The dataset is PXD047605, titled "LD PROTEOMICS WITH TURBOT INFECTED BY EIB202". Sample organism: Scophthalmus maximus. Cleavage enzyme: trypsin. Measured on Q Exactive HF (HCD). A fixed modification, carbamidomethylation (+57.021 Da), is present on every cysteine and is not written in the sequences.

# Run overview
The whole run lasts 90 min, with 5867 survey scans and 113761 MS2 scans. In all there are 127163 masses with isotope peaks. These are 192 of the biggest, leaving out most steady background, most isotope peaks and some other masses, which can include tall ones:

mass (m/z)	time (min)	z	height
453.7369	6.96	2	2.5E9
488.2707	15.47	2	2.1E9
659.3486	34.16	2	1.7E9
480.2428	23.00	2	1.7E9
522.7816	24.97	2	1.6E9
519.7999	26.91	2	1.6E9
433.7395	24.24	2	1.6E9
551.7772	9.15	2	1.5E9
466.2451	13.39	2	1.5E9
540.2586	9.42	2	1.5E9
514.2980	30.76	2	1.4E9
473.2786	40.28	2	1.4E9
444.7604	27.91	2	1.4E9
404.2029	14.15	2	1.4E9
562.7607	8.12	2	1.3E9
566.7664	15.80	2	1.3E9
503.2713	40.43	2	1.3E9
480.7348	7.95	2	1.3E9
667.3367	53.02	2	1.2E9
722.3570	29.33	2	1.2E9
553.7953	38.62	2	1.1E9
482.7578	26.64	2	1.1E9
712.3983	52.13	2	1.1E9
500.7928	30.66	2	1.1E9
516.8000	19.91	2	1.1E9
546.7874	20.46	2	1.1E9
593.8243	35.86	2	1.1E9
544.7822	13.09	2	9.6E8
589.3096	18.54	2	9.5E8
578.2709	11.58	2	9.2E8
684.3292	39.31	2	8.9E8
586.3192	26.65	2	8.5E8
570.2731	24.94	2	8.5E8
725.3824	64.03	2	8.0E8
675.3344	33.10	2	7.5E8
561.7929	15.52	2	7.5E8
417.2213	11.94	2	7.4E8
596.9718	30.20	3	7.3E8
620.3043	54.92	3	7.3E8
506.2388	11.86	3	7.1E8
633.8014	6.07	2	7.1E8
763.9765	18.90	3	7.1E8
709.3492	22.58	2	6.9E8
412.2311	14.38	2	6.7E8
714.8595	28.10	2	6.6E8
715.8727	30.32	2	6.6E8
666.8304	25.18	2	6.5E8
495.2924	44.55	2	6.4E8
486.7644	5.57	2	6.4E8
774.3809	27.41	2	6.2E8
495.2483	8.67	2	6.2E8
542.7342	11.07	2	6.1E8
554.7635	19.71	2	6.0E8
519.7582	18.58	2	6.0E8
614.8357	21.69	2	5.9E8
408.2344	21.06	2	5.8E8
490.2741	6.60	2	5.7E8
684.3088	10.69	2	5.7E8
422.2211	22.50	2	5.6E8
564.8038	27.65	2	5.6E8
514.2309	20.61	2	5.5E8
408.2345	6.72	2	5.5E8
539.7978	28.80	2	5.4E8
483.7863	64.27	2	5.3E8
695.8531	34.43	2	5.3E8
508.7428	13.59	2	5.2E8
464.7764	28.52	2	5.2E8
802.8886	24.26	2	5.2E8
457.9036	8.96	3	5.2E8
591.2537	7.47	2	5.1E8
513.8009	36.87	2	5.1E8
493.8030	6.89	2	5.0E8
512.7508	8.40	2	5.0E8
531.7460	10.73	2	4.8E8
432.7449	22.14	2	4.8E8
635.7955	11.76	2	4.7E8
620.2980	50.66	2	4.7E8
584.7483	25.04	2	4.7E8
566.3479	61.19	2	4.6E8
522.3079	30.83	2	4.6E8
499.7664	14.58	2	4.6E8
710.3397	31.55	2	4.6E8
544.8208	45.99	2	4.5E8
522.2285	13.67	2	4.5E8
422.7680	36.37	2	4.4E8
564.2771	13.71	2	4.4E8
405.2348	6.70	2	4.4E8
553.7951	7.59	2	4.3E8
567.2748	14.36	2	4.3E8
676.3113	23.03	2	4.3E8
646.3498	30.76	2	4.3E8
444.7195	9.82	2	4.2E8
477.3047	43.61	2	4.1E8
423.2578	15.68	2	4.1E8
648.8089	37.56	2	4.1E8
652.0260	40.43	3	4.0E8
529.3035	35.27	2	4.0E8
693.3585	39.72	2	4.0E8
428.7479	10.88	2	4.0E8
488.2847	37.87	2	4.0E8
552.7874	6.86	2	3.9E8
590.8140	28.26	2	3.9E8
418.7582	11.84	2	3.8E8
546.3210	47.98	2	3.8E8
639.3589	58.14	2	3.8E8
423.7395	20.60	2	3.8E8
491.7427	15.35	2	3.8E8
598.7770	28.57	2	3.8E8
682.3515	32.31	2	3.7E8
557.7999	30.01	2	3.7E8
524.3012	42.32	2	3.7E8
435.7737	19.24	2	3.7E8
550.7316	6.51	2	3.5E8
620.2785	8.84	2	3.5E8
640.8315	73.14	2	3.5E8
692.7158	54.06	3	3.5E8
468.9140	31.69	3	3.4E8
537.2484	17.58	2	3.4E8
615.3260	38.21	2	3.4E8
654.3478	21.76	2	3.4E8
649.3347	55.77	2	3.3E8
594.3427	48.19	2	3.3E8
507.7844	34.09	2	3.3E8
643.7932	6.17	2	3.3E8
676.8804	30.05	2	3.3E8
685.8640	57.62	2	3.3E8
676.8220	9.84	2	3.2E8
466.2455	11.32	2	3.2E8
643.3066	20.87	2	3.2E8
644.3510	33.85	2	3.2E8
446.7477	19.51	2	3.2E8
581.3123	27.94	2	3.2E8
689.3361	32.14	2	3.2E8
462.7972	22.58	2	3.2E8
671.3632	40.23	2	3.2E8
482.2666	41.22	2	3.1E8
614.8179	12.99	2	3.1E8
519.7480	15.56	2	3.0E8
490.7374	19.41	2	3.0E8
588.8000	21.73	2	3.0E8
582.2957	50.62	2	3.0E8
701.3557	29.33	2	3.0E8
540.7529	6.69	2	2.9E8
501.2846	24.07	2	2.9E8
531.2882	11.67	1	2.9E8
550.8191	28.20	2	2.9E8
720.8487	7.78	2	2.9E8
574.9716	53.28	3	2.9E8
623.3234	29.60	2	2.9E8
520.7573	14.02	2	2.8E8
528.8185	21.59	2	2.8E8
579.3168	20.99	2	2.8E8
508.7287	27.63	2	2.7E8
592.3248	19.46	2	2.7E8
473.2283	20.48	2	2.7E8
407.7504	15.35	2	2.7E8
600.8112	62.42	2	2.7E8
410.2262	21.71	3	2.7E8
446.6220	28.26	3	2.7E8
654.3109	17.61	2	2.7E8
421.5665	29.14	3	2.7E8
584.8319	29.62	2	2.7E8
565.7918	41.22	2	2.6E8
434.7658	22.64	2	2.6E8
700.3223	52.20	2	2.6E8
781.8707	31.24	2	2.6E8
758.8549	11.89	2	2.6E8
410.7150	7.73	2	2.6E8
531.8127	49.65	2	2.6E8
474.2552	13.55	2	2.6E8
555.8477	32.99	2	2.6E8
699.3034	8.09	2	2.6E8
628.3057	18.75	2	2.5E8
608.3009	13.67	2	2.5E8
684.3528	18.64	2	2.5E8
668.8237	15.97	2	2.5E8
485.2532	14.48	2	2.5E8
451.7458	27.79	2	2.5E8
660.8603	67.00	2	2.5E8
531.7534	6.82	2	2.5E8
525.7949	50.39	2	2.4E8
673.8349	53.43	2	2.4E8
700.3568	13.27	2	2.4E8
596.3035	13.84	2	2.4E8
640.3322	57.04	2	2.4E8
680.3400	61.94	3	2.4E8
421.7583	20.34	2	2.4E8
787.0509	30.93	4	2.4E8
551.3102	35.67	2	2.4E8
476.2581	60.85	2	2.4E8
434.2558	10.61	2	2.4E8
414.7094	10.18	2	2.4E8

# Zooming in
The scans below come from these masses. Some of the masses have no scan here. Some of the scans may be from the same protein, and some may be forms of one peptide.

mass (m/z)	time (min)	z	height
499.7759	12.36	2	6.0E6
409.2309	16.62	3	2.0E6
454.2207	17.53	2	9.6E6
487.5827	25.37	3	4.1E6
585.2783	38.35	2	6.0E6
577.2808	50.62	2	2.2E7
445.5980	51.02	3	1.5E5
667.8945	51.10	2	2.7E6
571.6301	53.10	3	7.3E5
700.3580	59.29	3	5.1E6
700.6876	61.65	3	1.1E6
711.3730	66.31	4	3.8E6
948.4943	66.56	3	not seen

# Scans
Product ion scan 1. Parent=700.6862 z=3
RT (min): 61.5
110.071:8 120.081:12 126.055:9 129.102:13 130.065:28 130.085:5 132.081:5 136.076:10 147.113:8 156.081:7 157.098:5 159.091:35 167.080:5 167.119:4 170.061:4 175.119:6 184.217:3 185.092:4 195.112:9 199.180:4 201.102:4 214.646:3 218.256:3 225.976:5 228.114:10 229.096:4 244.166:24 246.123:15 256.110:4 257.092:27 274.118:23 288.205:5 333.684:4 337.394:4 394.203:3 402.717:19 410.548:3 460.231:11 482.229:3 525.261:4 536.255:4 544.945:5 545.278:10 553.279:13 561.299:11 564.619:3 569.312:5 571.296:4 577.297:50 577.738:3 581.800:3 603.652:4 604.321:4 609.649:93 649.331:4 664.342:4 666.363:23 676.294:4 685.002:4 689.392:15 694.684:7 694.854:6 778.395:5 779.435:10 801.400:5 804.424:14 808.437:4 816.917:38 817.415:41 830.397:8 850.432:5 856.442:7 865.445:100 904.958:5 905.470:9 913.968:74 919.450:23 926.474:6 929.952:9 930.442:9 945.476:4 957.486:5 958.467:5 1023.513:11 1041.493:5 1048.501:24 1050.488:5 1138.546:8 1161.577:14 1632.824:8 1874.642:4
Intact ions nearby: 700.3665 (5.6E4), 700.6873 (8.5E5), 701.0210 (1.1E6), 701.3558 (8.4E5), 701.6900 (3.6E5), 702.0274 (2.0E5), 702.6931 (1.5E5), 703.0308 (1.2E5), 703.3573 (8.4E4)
Matched peaks: 147.113 y1, 244.166 y2, 561.299 y5, 689.392 y6, 804.424 y7, 402.717 y7^2+, 919.450 y8, 460.231 y8^2+, 1048.501 y9, 1161.577 y10, 694.854 y12^2+, 1632.824 y14, 816.917 y14^2+, 865.445 y15^2+, 577.297 y15^3+, 913.968 y16^2+, 609.649 y16^3+, 957.486 y17^2+, 274.118 b2, 129.102 y1-18, 130.085 y1-17, 394.203 y7-17^2+, 856.442 y15-18^2+, 904.958 y16-18^2+, 256.110 b2-18, 246.123 a2, 694.684 precursor-18^3+, 157.098 int SP-28, 167.080 int SP-18, 167.119 int PP-28, 185.092 int SP, 195.112 int PP, 553.279 int PPPFN, 569.312 int PPFNI, 666.363 int PPPFNI, 120.081 F immonium, 136.076 Y immonium, 159.091 W immonium, 817.415 y14^2+ iso1
Proposed peptides:
  WSPPPFNILEN[Deamidated]DKGPYPK | 99%

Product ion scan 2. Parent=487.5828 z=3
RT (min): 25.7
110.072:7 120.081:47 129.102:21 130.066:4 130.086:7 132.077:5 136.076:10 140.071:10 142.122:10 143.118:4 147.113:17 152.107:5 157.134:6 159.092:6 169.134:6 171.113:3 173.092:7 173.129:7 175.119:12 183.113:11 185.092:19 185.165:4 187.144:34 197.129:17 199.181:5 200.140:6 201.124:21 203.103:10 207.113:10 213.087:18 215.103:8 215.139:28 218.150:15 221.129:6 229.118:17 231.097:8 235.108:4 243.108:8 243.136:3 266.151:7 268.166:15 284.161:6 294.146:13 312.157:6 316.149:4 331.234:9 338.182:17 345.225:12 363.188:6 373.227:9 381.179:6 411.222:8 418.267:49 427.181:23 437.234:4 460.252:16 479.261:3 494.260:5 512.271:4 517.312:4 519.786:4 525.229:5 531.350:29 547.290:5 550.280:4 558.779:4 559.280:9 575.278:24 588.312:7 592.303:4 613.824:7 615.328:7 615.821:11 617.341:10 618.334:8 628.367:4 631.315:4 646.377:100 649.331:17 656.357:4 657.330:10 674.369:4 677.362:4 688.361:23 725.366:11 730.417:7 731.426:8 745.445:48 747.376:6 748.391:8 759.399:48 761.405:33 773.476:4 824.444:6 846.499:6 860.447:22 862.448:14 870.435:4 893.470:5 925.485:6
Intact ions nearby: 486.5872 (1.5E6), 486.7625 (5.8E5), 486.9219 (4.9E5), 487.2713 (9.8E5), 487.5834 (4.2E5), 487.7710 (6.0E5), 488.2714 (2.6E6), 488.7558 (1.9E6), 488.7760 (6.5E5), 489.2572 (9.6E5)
Matched peaks: 175.119 y1, 460.252 y4, 588.312 y5, 725.366 y6, 363.188 y6^2+, 824.444 y7, 925.485 y8, 519.786 y9^2+, 613.824 y11^2+, 657.330 y12^2+, 235.108 b2, 207.113 a2, 110.072 H immonium, 120.081 F immonium
Proposed peptides:
  FSGMLTVHQAVDR | 90%

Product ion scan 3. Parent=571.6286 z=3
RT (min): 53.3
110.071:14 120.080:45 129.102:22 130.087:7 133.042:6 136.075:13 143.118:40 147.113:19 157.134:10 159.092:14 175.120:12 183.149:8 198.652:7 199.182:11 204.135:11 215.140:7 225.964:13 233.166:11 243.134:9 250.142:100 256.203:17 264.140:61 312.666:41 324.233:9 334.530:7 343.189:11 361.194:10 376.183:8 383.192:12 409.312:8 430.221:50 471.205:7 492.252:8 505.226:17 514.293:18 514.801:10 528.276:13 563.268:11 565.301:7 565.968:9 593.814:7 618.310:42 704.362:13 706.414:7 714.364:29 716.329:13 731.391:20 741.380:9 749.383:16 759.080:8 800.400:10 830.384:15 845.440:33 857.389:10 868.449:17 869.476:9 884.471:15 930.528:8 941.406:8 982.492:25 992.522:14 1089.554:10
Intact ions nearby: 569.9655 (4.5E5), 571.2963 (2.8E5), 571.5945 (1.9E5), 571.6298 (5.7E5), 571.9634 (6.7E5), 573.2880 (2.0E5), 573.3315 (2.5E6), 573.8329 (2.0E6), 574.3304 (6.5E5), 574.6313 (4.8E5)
Matched peaks: 147.113 y1, 376.183 y3, 505.226 y4, 618.310 y5, 731.391 y6, 845.440 y7, 1089.554 y9, 593.814 y10^2+, 343.189 b2, 430.221 b3, 264.140 b4^2+, 312.666 b5^2+, 361.194 b6^2+, 868.449 b7, 982.492 b8, 129.102 y1-18, 130.087 y1-17, 714.364 y6-17, 215.140 int LE-28, 243.134 int LE, 120.080 F immonium, 159.092 W immonium
Proposed peptides:
  RWSPPPFNILENDK | 99%

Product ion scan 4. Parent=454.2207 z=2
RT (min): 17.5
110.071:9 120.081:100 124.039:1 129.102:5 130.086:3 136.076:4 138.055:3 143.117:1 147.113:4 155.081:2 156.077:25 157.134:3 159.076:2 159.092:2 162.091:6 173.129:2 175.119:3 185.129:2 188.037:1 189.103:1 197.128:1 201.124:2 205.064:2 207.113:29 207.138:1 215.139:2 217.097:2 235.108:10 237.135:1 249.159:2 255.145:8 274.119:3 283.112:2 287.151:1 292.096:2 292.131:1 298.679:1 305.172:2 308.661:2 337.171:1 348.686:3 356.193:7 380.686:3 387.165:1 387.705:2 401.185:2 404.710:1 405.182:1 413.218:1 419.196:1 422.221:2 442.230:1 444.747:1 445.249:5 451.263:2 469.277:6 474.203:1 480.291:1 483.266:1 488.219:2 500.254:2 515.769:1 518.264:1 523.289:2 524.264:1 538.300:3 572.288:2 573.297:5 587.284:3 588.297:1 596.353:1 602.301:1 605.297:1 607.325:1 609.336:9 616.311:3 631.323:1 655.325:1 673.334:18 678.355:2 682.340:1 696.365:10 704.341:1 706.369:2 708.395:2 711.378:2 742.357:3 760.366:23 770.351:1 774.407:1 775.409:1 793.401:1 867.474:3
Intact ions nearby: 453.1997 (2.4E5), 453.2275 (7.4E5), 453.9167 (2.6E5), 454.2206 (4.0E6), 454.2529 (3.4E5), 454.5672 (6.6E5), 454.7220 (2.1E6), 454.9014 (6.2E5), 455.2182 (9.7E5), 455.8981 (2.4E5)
Relative to scan 2, the neutral mass is about 553.30 Da lighter. Recurring here: scan 2's b2. Moved by the same mass, divided by the ion's charge: that scan's y11^2+ to 337.171 (y6^2+ here), y12^2+ to 380.686 (y7^2+ here).
Matched peaks: 156.077 y1, 255.145 y2, 356.193 y3, 469.277 y4, 616.311 y5, 308.661 y5^2+, 673.334 y6, 337.171 y6^2+, 760.366 y7, 380.686 y7^2+, 235.108 b2, 292.131 b3, 237.135 y2-18, 451.263 y4-18, 609.336 y6-64, 655.325 y6-18, 305.172 y6-64^2+, 696.365 y7-64, 742.357 y7-18, 348.686 y7-64^2+, 217.097 b2-18, 274.119 b3-18, 207.113 a2, 422.221 precursor-64^2+, 173.129 int TV-28, 197.128 int LT-18, 201.124 int TV, 205.064 int GM[Oxidation], 215.139 int LT, 292.096 int SGM[Oxidation], 405.182 int SGM[Oxidation]L, 419.196 int GM[Oxidation]LT, 110.071 H immonium, 120.081 F immonium
Proposed peptides:
  FSGM[Oxidation]LTVH | 99%

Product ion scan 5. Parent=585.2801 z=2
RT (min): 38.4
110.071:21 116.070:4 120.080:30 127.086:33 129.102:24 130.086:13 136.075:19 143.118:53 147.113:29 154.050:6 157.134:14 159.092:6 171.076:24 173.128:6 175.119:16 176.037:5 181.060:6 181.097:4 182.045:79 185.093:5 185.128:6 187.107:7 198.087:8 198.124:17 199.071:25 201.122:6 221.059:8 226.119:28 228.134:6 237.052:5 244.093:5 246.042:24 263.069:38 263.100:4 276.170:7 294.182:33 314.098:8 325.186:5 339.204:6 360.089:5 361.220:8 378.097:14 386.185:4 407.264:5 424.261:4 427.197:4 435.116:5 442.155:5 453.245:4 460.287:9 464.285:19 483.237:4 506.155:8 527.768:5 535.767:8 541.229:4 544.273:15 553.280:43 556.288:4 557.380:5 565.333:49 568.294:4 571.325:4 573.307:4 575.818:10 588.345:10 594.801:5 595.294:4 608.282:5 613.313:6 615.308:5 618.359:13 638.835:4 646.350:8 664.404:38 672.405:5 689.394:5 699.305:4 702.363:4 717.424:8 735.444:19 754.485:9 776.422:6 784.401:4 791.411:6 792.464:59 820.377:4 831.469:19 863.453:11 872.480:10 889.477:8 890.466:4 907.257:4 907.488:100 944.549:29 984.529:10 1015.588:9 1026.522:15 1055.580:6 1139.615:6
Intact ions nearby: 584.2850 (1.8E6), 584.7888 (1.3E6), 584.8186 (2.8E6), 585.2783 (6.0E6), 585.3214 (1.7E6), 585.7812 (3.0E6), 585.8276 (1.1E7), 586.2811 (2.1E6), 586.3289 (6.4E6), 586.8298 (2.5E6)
Matched peaks: 147.113 y1, 294.182 y2, 407.264 y3, 464.285 y4, 565.333 y5, 664.404 y6, 735.444 y7, 792.464 y8, 907.488 y9, 527.768 y10^2+, 263.069 b2, 378.097 b3, 435.116 b4, 506.155 b5, 129.102 y1-18, 130.086 y1-17, 276.170 y2-18, 717.424 y7-18, 889.477 y9-18, 890.466 y9-17, 199.071 b2-64, 314.098 b3-64, 360.089 b3-18, 442.155 b5-64, 541.229 b6-64, 553.280 precursor-64^2+, 228.134 int GAV, 244.093 int DGA, 120.080 F immonium
Proposed peptides:
  DM[Oxidation]DGAVTGLFK | 99%

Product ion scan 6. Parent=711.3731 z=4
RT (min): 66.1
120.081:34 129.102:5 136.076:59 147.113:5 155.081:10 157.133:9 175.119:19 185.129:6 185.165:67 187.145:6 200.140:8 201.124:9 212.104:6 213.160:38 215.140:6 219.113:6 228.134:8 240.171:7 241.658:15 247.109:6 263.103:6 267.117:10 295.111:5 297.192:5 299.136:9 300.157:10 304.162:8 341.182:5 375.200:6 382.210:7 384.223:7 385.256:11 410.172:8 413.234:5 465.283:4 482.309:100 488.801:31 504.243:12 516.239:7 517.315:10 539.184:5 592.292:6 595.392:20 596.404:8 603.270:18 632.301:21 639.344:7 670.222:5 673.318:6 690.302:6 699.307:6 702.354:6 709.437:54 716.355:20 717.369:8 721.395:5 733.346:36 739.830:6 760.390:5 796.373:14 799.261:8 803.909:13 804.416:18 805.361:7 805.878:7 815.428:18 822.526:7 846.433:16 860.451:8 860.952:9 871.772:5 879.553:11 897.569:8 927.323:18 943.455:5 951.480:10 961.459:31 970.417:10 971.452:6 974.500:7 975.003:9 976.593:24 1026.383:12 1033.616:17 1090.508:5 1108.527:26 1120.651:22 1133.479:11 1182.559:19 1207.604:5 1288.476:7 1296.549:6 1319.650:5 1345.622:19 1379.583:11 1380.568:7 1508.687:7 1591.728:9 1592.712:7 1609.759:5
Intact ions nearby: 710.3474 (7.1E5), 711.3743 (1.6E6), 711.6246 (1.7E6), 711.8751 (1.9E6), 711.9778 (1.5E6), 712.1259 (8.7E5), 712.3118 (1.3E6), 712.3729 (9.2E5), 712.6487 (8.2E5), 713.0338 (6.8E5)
Matched peaks: 175.119 y1, 385.256 y3, 482.309 y4, 241.658 y4^2+, 595.392 y5, 709.437 y6, 822.526 y7, 879.553 y8, 976.593 y9, 488.801 y9^2+, 1033.616 y10, 517.315 y10^2+, 1120.651 y11, 213.160 b2, 1182.559 b11, 1345.622 b12, 673.318 b12^2+, 1508.687 b13, 1609.759 b14, 465.283 y4-17, 1591.728 b14-18, 796.373 b14-18^2+, 185.165 a2, 155.081 int GP, 187.145 int TI-28, 200.140 int IN-28, 201.124 int VT, 212.104 int GPG, 215.140 int TI, 228.134 int IN, 299.136 int SGPG, 382.210 int PGIN, 136.076 Y immonium
Proposed peptides:
  IVSDSEVTHDVYYTISGPGINLPPIR | 99%

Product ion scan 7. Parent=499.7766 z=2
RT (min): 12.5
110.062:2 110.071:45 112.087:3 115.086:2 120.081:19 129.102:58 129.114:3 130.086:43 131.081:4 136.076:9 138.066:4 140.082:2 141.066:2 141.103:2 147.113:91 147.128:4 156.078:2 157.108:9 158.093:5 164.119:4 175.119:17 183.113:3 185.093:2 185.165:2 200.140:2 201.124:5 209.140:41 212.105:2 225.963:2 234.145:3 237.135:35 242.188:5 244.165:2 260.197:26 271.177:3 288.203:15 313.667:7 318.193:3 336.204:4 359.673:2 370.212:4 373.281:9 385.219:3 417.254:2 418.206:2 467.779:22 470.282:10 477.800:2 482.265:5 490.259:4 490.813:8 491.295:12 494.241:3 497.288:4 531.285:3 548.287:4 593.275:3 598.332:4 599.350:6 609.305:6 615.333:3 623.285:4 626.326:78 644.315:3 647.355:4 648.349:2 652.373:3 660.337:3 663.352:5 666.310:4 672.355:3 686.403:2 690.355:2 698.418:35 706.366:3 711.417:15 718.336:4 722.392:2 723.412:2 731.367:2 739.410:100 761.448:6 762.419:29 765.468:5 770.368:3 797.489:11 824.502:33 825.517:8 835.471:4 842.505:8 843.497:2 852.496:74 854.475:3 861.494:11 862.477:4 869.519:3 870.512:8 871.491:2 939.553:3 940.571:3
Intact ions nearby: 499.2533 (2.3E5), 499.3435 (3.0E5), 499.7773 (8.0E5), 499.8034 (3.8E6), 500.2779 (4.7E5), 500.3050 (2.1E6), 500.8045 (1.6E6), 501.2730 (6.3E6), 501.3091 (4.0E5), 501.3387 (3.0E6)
Matched peaks: 175.119 y1, 288.203 y2, 663.352 y5, 762.419 y6, 861.494 y7, 237.135 b2, 336.204 b3, 157.108 y1-18, 158.093 y1-17, 271.177 y2-17, 599.350 y5-64, 698.418 y6-64, 797.489 y7-64, 318.193 b3-18, 647.355 b6-64, 209.140 a2, 467.779 precursor-64^2+, 110.071 H immonium, 112.087 R-17 immonium, 129.114 R immonium
Proposed peptides:
  HVVM[Oxidation]VEIR | 99%

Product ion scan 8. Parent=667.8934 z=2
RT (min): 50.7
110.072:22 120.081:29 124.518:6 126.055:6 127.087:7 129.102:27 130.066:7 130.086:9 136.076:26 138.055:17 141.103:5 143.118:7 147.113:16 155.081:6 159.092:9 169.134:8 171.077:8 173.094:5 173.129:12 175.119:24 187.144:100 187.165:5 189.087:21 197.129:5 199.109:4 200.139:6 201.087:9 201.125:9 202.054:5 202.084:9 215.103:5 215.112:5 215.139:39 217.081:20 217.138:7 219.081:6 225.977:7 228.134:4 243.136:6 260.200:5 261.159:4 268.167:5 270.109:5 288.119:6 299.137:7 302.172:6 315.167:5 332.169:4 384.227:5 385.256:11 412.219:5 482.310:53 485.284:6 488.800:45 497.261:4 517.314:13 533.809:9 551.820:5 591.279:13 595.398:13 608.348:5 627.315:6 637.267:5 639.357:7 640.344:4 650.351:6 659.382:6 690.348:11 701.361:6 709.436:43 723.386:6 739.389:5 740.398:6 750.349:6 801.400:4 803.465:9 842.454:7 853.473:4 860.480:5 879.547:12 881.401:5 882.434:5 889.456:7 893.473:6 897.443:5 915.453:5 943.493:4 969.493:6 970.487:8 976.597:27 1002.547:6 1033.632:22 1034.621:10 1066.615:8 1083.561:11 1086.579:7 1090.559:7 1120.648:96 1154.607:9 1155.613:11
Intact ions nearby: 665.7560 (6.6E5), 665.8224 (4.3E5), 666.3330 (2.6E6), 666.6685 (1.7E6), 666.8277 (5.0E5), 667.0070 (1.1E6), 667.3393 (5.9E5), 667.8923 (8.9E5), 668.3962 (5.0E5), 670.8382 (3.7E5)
Relative to scan 6, this peptide measures about 1507.69 Da lighter. Shared peaks include scan 6's y5, y6, y8, y9, y9^2+, y10, y10^2+ and y11.
Matched peaks: 175.119 y1, 385.256 y3, 482.310 y4, 595.398 y5, 709.436 y6, 879.547 y8, 976.597 y9, 488.800 y9^2+, 1033.632 y10, 517.314 y10^2+, 1120.648 y11, 215.139 b2, 302.172 b3, 740.398 b8, 853.473 b9, 551.820 y11-18^2+, 197.129 b2-18, 608.348 b7-18, 187.144 a2, 659.382 precursor-17^2+, 127.087 int GP-28, 155.081 int GP, 173.129 int IS-28, 200.139 int IN-28, 201.125 int IS, 228.134 int IN, 268.167 int PGI, 299.137 int SGPG
Proposed peptides:
  TISGPGINLPPIR | 99%

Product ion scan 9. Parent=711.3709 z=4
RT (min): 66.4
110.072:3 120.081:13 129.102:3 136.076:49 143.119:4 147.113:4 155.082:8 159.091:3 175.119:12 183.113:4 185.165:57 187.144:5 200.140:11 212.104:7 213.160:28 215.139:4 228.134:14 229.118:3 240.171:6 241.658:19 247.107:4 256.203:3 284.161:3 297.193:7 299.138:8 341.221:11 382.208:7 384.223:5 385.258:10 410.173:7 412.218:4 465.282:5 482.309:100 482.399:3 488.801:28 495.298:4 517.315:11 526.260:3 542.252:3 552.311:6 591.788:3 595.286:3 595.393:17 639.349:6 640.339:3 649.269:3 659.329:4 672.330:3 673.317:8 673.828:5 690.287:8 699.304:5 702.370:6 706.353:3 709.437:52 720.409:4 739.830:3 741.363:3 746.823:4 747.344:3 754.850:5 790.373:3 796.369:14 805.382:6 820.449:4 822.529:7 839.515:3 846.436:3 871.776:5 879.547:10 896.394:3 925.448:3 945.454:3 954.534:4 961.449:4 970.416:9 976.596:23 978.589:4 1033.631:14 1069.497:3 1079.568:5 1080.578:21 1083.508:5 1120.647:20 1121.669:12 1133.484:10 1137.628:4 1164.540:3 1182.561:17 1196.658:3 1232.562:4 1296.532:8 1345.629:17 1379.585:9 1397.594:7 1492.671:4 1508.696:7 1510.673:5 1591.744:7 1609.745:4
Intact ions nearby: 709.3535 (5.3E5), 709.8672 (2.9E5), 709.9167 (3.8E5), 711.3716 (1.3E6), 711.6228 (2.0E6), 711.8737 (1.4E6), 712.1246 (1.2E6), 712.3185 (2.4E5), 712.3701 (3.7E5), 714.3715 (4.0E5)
Same precursor as scan 6 and at about the same time. Shared peaks include that scan's y6, y7, y8, y9, y9^2+, y10, y10^2+ and y11.
Matched peaks: 175.119 y1, 385.258 y3, 482.309 y4, 241.658 y4^2+, 595.393 y5, 709.437 y6, 822.529 y7, 879.547 y8, 976.596 y9, 488.801 y9^2+, 1033.631 y10, 517.315 y10^2+, 1120.647 y11, 213.160 b2, 1083.508 b10, 542.252 b10^2+, 1182.561 b11, 591.788 b11^2+, 1345.629 b12, 673.317 b12^2+, 1508.696 b13, 754.850 b13^2+, 1609.745 b14, 805.382 b14^2+, 465.282 y4-17, 552.311 y11-17^2+, 1164.540 b11-18, 1591.744 b14-18, 796.369 b14-18^2+, 185.165 a2, 155.082 int GP, 187.144 int TI-28, 200.140 int IN-28, 212.104 int GPG, 215.139 int TI, 228.134 int IN, 229.118 int EV, 299.138 int SGPG, 341.221 int INL, 382.208 int PGIN, 110.072 H immonium, 136.076 Y immonium
Proposed peptides:
  IVSDSEVTHDVYYTISGPGINLPPIR | 99%

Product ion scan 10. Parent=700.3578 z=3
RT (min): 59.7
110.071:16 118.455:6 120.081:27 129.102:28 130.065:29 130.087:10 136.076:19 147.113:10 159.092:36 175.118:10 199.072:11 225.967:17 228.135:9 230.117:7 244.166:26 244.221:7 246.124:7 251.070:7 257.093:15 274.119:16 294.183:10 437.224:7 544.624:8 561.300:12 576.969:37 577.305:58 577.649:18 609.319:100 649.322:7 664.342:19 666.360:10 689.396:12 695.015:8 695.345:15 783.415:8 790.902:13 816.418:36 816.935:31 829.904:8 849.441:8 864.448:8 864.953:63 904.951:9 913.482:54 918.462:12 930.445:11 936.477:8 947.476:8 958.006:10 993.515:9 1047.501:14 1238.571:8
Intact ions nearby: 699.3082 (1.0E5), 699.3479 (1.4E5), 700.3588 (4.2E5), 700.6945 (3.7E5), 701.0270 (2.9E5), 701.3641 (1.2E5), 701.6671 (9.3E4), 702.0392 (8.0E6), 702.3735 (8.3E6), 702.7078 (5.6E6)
Relative to scan 1, the neutral mass is about 0.99 Da lighter. The peaks in common include that scan's b2, y1, y2, y5 and y6. Shifted by that mass, divided by the ion's charge: scan 1's y8 to 918.462, y9 to 1047.501, y14^2+ to 816.418, y15^2+ to 864.953, y15^3+ to 576.969.
Matched peaks: 147.113 y1, 244.166 y2, 561.300 y5, 689.396 y6, 918.462 y8, 1047.501 y9, 816.418 y14^2+, 864.953 y15^2+, 576.969 y15^3+, 913.482 y16^2+, 609.319 y16^3+, 274.119 b2, 129.102 y1-18, 130.087 y1-17, 904.951 y16-17^2+, 246.124 a2, 666.360 int PPPFNI, 120.081 F immonium, 136.076 Y immonium, 159.092 W immonium, 577.305 y15^3+ iso1
Proposed peptides:
  WSPPPFNILENDKGPYPK | 99%

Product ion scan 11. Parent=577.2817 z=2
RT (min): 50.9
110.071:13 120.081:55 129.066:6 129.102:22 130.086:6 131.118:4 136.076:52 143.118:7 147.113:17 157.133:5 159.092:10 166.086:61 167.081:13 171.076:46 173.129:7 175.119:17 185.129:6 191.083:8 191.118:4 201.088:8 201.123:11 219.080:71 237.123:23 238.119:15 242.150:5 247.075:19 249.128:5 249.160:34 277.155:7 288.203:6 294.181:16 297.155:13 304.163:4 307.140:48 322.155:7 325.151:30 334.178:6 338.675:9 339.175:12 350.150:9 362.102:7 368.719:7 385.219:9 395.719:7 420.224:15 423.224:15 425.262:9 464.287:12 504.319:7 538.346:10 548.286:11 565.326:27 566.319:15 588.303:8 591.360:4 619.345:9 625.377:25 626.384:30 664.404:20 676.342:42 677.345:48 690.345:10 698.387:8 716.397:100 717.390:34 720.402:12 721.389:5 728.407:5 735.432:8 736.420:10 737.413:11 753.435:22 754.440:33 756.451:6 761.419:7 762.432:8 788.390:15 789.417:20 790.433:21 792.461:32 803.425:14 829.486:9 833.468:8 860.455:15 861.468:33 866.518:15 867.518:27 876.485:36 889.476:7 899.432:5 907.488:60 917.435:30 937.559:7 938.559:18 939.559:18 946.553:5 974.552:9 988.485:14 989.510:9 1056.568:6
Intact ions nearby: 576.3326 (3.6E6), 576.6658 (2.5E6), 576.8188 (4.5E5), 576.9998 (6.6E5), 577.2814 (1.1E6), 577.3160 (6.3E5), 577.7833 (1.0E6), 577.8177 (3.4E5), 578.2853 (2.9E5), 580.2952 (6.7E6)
Compared with scan 5, the neutral mass is about 16.00 Da lighter. The peaks in common include that scan's y1, y2, y4, y6, y8 and y9. Moved by the same mass: that scan's b2 to 247.075, b3 to 362.102.
Matched peaks: 147.113 y1, 294.181 y2, 464.287 y4, 664.404 y6, 792.461 y8, 907.488 y9, 247.075 b2, 362.102 b3, 129.102 y1-18, 130.086 y1-17, 277.155 y2-17, 889.476 y9-18, 219.080 a2, 120.081 F immonium
Proposed peptides:
  DMDGAVTGLFK | 99%
Another precursor seems to contribute: RLDYQIALQSLHLR (3+), giving 175.119 y1, 288.203 y2, 385.219 b3, 425.262 y3, 538.346 y4, 548.286 b4, 625.377 y5, 676.342 b5, 753.435 y6, 866.518 y7, 937.559 y8

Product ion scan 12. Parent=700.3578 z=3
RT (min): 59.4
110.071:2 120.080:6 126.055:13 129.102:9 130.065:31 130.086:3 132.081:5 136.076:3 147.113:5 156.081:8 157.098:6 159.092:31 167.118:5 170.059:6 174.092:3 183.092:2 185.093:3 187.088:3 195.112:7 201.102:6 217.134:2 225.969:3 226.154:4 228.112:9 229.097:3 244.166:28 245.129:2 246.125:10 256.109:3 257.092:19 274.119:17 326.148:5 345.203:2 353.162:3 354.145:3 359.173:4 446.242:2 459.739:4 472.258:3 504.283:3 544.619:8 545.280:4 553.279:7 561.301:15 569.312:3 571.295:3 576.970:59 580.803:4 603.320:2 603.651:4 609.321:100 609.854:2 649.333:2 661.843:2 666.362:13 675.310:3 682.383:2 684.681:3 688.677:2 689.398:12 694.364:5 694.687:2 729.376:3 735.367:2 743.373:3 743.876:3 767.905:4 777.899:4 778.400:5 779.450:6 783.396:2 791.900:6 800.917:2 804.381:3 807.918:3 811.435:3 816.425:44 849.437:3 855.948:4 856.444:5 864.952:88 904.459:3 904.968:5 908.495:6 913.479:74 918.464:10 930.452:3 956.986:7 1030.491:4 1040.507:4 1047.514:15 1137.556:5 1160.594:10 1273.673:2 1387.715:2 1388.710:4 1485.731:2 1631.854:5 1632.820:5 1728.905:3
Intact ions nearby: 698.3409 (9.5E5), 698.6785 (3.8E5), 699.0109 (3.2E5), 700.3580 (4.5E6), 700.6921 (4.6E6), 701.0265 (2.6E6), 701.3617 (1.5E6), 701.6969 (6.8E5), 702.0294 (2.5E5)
The same precursor as scan 10 and at about the same time. The peaks in common include that scan's y6, y8, y9, y14^2+, y15^2+, y15^3+, y16^2+ and y16^3+.
Matched peaks: 147.113 y1, 244.166 y2, 504.283 y4, 561.301 y5, 689.398 y6, 345.203 y6^2+, 918.464 y8, 459.739 y8^2+, 1047.514 y9, 1160.594 y10, 580.803 y10^2+, 1273.673 y11, 1387.715 y12, 694.364 y12^2+, 767.905 y13^2+, 1631.854 y14, 816.425 y14^2+, 1728.905 y15, 864.952 y15^2+, 576.970 y15^3+, 913.479 y16^2+, 609.321 y16^3+, 956.986 y17^2+, 274.119 b2, 129.102 y1-18, 130.086 y1-17, 226.154 y2-18, 1030.491 y9-17, 807.918 y14-17^2+, 855.948 y15-18^2+, 856.444 y15-17^2+, 904.459 y16-18^2+, 904.968 y16-17^2+, 256.109 b2-18, 353.162 b3-18, 246.125 a2, 694.687 precursor-17^3+, 157.098 int SP-28, 167.118 int PP-28, 185.093 int SP, 195.112 int PP, 217.134 int PF-28, 245.129 int PF, 359.173 int PFN, 446.242 int KGPY, 472.258 int PFNI, 553.279 int PPPFN, 569.312 int PPFNI, 666.362 int PPPFNI, 120.080 F immonium, 136.076 Y immonium, 159.092 W immonium, 1388.710 y12 iso1
Proposed peptides:
  WSPPPFNILENDKGPYPK | 99%

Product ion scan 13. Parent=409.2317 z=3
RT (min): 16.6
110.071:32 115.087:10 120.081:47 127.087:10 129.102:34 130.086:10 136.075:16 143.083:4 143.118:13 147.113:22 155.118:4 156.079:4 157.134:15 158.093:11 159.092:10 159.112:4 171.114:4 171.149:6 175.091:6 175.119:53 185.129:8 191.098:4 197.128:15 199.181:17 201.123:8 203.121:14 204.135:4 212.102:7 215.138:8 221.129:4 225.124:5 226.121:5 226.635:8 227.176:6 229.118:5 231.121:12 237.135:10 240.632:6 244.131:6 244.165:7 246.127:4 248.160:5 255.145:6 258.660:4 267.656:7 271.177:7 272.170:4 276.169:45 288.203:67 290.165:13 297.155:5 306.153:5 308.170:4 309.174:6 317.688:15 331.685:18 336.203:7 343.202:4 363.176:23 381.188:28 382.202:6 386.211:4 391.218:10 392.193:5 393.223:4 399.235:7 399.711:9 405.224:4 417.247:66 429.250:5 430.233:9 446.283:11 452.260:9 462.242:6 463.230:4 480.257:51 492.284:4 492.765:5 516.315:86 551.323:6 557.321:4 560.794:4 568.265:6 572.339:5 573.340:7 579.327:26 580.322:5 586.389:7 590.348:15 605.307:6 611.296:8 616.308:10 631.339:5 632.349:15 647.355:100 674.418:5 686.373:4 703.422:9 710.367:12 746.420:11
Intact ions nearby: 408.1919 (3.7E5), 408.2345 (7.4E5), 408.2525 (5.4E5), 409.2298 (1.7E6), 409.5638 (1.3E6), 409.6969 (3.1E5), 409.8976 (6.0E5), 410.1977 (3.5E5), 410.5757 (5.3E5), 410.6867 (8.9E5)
Matched peaks: 175.119 y1, 288.203 y2, 417.247 y3, 516.315 y4, 258.660 y4^2+, 647.355 y5, 746.420 y6, 244.131 b2, 381.188 b3, 191.098 b3^2+, 480.257 b4, 240.632 b4^2+, 579.327 b5, 290.165 b5^2+, 710.367 b6, 405.224 b7^2+, 158.093 y1-17, 271.177 y2-17, 399.235 y3-18, 226.121 b2-18, 363.176 b3-18, 462.242 b4-18, 463.230 b4-17, 452.260 a4, 201.123 int VE-28, 229.118 int VE, 237.135 int HV, 336.203 int HVV, 110.071 H immonium
Proposed peptides:
  DKHVVMVEIR | 90%

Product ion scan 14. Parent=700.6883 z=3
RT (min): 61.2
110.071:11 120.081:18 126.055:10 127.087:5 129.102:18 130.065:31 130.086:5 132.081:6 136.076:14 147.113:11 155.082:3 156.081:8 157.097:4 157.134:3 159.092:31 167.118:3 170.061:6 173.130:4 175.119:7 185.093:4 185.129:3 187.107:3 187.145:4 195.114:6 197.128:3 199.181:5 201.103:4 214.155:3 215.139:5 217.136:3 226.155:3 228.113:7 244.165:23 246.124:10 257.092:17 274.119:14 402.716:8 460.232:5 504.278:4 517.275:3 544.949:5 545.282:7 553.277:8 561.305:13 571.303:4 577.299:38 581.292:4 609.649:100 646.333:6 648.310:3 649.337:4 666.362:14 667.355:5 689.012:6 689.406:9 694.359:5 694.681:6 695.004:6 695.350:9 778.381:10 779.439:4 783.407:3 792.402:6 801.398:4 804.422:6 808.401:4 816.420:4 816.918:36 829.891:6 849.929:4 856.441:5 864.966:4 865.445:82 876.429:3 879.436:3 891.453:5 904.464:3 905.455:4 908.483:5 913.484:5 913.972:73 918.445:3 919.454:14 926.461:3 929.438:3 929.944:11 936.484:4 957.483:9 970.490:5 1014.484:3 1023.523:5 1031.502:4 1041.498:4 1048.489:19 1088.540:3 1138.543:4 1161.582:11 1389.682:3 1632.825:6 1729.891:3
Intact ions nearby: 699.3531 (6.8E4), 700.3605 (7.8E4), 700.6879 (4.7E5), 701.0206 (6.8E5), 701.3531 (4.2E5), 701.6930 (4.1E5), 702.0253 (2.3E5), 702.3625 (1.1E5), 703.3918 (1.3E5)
Same precursor as scan 1 and at about the same time. The peaks in common include scan 1's y10, y14, y14^2+, y15^2+, y15^3+, y16^2+, y16^3+ and y17^2+.
Matched peaks: 147.113 y1, 244.165 y2, 504.278 y4, 561.305 y5, 689.406 y6, 804.422 y7, 402.716 y7^2+, 919.454 y8, 460.232 y8^2+, 1048.489 y9, 1161.582 y10, 581.292 y10^2+, 1632.825 y14, 816.918 y14^2+, 1729.891 y15, 865.445 y15^2+, 577.299 y15^3+, 913.972 y16^2+, 609.649 y16^3+, 957.483 y17^2+, 274.119 b2, 129.102 y1-18, 130.086 y1-17, 226.155 y2-18, 808.401 y14-17^2+, 856.441 y15-18^2+, 905.455 y16-17^2+, 246.124 a2, 694.681 precursor-18^3+, 695.004 precursor-17^3+, 127.087 int GP-28, 155.082 int GP, 157.097 int SP-28, 167.118 int PP-28, 185.093 int SP, 195.114 int PP, 553.277 int PPPFN, 666.362 int PPPFNI, 120.081 F immonium, 136.076 Y immonium, 159.092 W immonium
Proposed peptides:
  WSPPPFNILEN[Deamidated]DKGPYPK | 99%

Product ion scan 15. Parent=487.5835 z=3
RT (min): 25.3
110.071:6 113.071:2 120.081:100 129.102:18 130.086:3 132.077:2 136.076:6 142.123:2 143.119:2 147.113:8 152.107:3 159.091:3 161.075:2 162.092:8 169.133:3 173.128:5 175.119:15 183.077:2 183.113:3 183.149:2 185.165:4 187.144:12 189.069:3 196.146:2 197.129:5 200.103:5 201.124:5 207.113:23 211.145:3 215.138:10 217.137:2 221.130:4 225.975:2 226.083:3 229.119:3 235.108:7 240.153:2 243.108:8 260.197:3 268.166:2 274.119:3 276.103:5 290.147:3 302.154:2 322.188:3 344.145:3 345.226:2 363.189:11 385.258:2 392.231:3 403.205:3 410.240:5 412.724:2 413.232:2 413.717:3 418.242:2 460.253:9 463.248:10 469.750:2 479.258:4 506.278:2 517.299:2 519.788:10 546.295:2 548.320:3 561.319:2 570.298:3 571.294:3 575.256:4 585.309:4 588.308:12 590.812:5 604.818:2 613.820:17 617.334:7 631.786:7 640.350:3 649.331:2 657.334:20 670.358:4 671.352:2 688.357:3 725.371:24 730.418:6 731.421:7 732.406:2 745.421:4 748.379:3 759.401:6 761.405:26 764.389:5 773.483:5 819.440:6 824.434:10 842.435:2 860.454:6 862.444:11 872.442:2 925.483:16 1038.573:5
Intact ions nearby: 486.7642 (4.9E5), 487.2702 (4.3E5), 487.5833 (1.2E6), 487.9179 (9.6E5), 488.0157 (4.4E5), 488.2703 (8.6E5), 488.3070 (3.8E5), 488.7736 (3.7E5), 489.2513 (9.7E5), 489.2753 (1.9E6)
The same precursor as scan 2 and at about the same time. Shared peaks include that scan's y5, y6, y6^2+, y7, y8, y9^2+, y11^2+ and y12^2+.
Matched peaks: 175.119 y1, 290.147 y2, 460.253 y4, 588.308 y5, 725.371 y6, 363.189 y6^2+, 824.434 y7, 412.724 y7^2+, 925.483 y8, 463.248 y8^2+, 1038.573 y9, 519.788 y9^2+, 585.309 y10^2+, 613.820 y11^2+, 657.334 y12^2+, 235.108 b2, 570.298 y5-18, 604.818 y11-18^2+, 274.119 b3-18, 207.113 a2, 161.075 int GM-28, 173.128 int TV-28, 183.113 int TV-18, 187.144 int LT-28, 189.069 int GM, 197.129 int LT-18, 200.103 int QA, 201.124 int TV, 215.138 int LT, 276.103 int SGM, 302.154 int GML, 403.205 int GMLT, 110.071 H immonium, 120.081 F immonium
Proposed peptides:
  FSGMLTVHQAVDR | 99%

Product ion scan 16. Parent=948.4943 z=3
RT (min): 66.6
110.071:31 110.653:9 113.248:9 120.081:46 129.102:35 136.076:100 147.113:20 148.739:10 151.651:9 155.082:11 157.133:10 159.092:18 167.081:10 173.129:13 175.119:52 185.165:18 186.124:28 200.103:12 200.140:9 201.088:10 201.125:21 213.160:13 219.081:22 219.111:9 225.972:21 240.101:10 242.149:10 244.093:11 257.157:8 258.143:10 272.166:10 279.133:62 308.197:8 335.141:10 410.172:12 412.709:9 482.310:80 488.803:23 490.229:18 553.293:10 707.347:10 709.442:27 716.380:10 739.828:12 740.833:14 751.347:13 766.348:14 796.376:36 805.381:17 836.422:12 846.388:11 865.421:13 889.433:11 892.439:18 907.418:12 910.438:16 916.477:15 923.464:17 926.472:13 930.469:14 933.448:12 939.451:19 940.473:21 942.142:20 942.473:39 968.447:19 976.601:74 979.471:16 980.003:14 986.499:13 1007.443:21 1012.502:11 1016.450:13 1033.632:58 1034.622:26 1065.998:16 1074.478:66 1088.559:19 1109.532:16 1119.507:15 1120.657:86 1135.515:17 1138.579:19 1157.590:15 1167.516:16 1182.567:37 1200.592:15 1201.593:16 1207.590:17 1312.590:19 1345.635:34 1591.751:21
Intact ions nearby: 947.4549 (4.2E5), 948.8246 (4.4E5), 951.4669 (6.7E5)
Matched peaks: 175.119 y1, 482.310 y4, 709.442 y6, 976.601 y9, 488.803 y9^2+, 1033.632 y10, 1120.657 y11, 213.160 b2, 1182.567 b11, 1345.635 b12, 805.381 b14^2+, 1591.751 b14-18, 796.376 b14-18^2+, 185.165 a2, 942.142 precursor-18^3+, 942.473 precursor-17^3+, 308.197 int LPP, 110.071 H immonium, 136.076 Y immonium
Proposed peptides:
  IVSDSEVTHDVYYTISGPGINLPPIR picked at isotope +1 | 90%

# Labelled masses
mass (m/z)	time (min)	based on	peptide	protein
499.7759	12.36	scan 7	HVVM[Oxidation]VEIR	Putative desmocollin-1-like (A0A2U9BJS2)
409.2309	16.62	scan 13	DKHVVMVEIR	Putative desmocollin-1-like (A0A2U9BJS2)
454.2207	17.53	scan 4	FSGM[Oxidation]LTVH	Putative desmocollin-1-like (A0A2U9BJS2)
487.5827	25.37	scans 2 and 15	FSGMLTVHQAVDR	Putative desmocollin-1-like (A0A2U9BJS2)
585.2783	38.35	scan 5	DM[Oxidation]DGAVTGLFK	Putative desmocollin-1-like (A0A2U9BJS2)
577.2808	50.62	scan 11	DMDGAVTGLFK	Putative desmocollin-1-like (A0A2U9BJS2)
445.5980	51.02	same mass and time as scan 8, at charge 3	TISGPGINLPPIR	Putative desmocollin-1-like (A0A2U9BJS2)
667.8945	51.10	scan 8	TISGPGINLPPIR	Putative desmocollin-1-like (A0A2U9BJS2)
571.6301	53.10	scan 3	RWSPPPFNILENDK	Putative desmocollin-1-like (A0A2U9BJS2)
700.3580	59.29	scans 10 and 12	WSPPPFNILENDKGPYPK	Putative desmocollin-1-like (A0A2U9BJS2)
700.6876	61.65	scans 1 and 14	WSPPPFNILEN[Deamidated]DKGPYPK	Putative desmocollin-1-like (A0A2U9BJS2)
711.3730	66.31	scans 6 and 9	IVSDSEVTHDVYYTISGPGINLPPIR	Putative desmocollin-1-like (A0A2U9BJS2)
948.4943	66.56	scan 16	IVSDSEVTHDVYYTISGPGINLPPIR picked at isotope +1	Putative desmocollin-1-like (A0A2U9BJS2)

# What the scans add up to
- Scans 1, 2, 3, 4, 5, 6, 7, 8, 9, 10, 11, 12, 13, 14, 15 and 16: 9 peptides of Putative desmocollin-1-like (F2P81_000549, A0A2U9BJS2). These scans cover residues 121-139, 144-169, 176-188 and 298-318 of its 887 residues.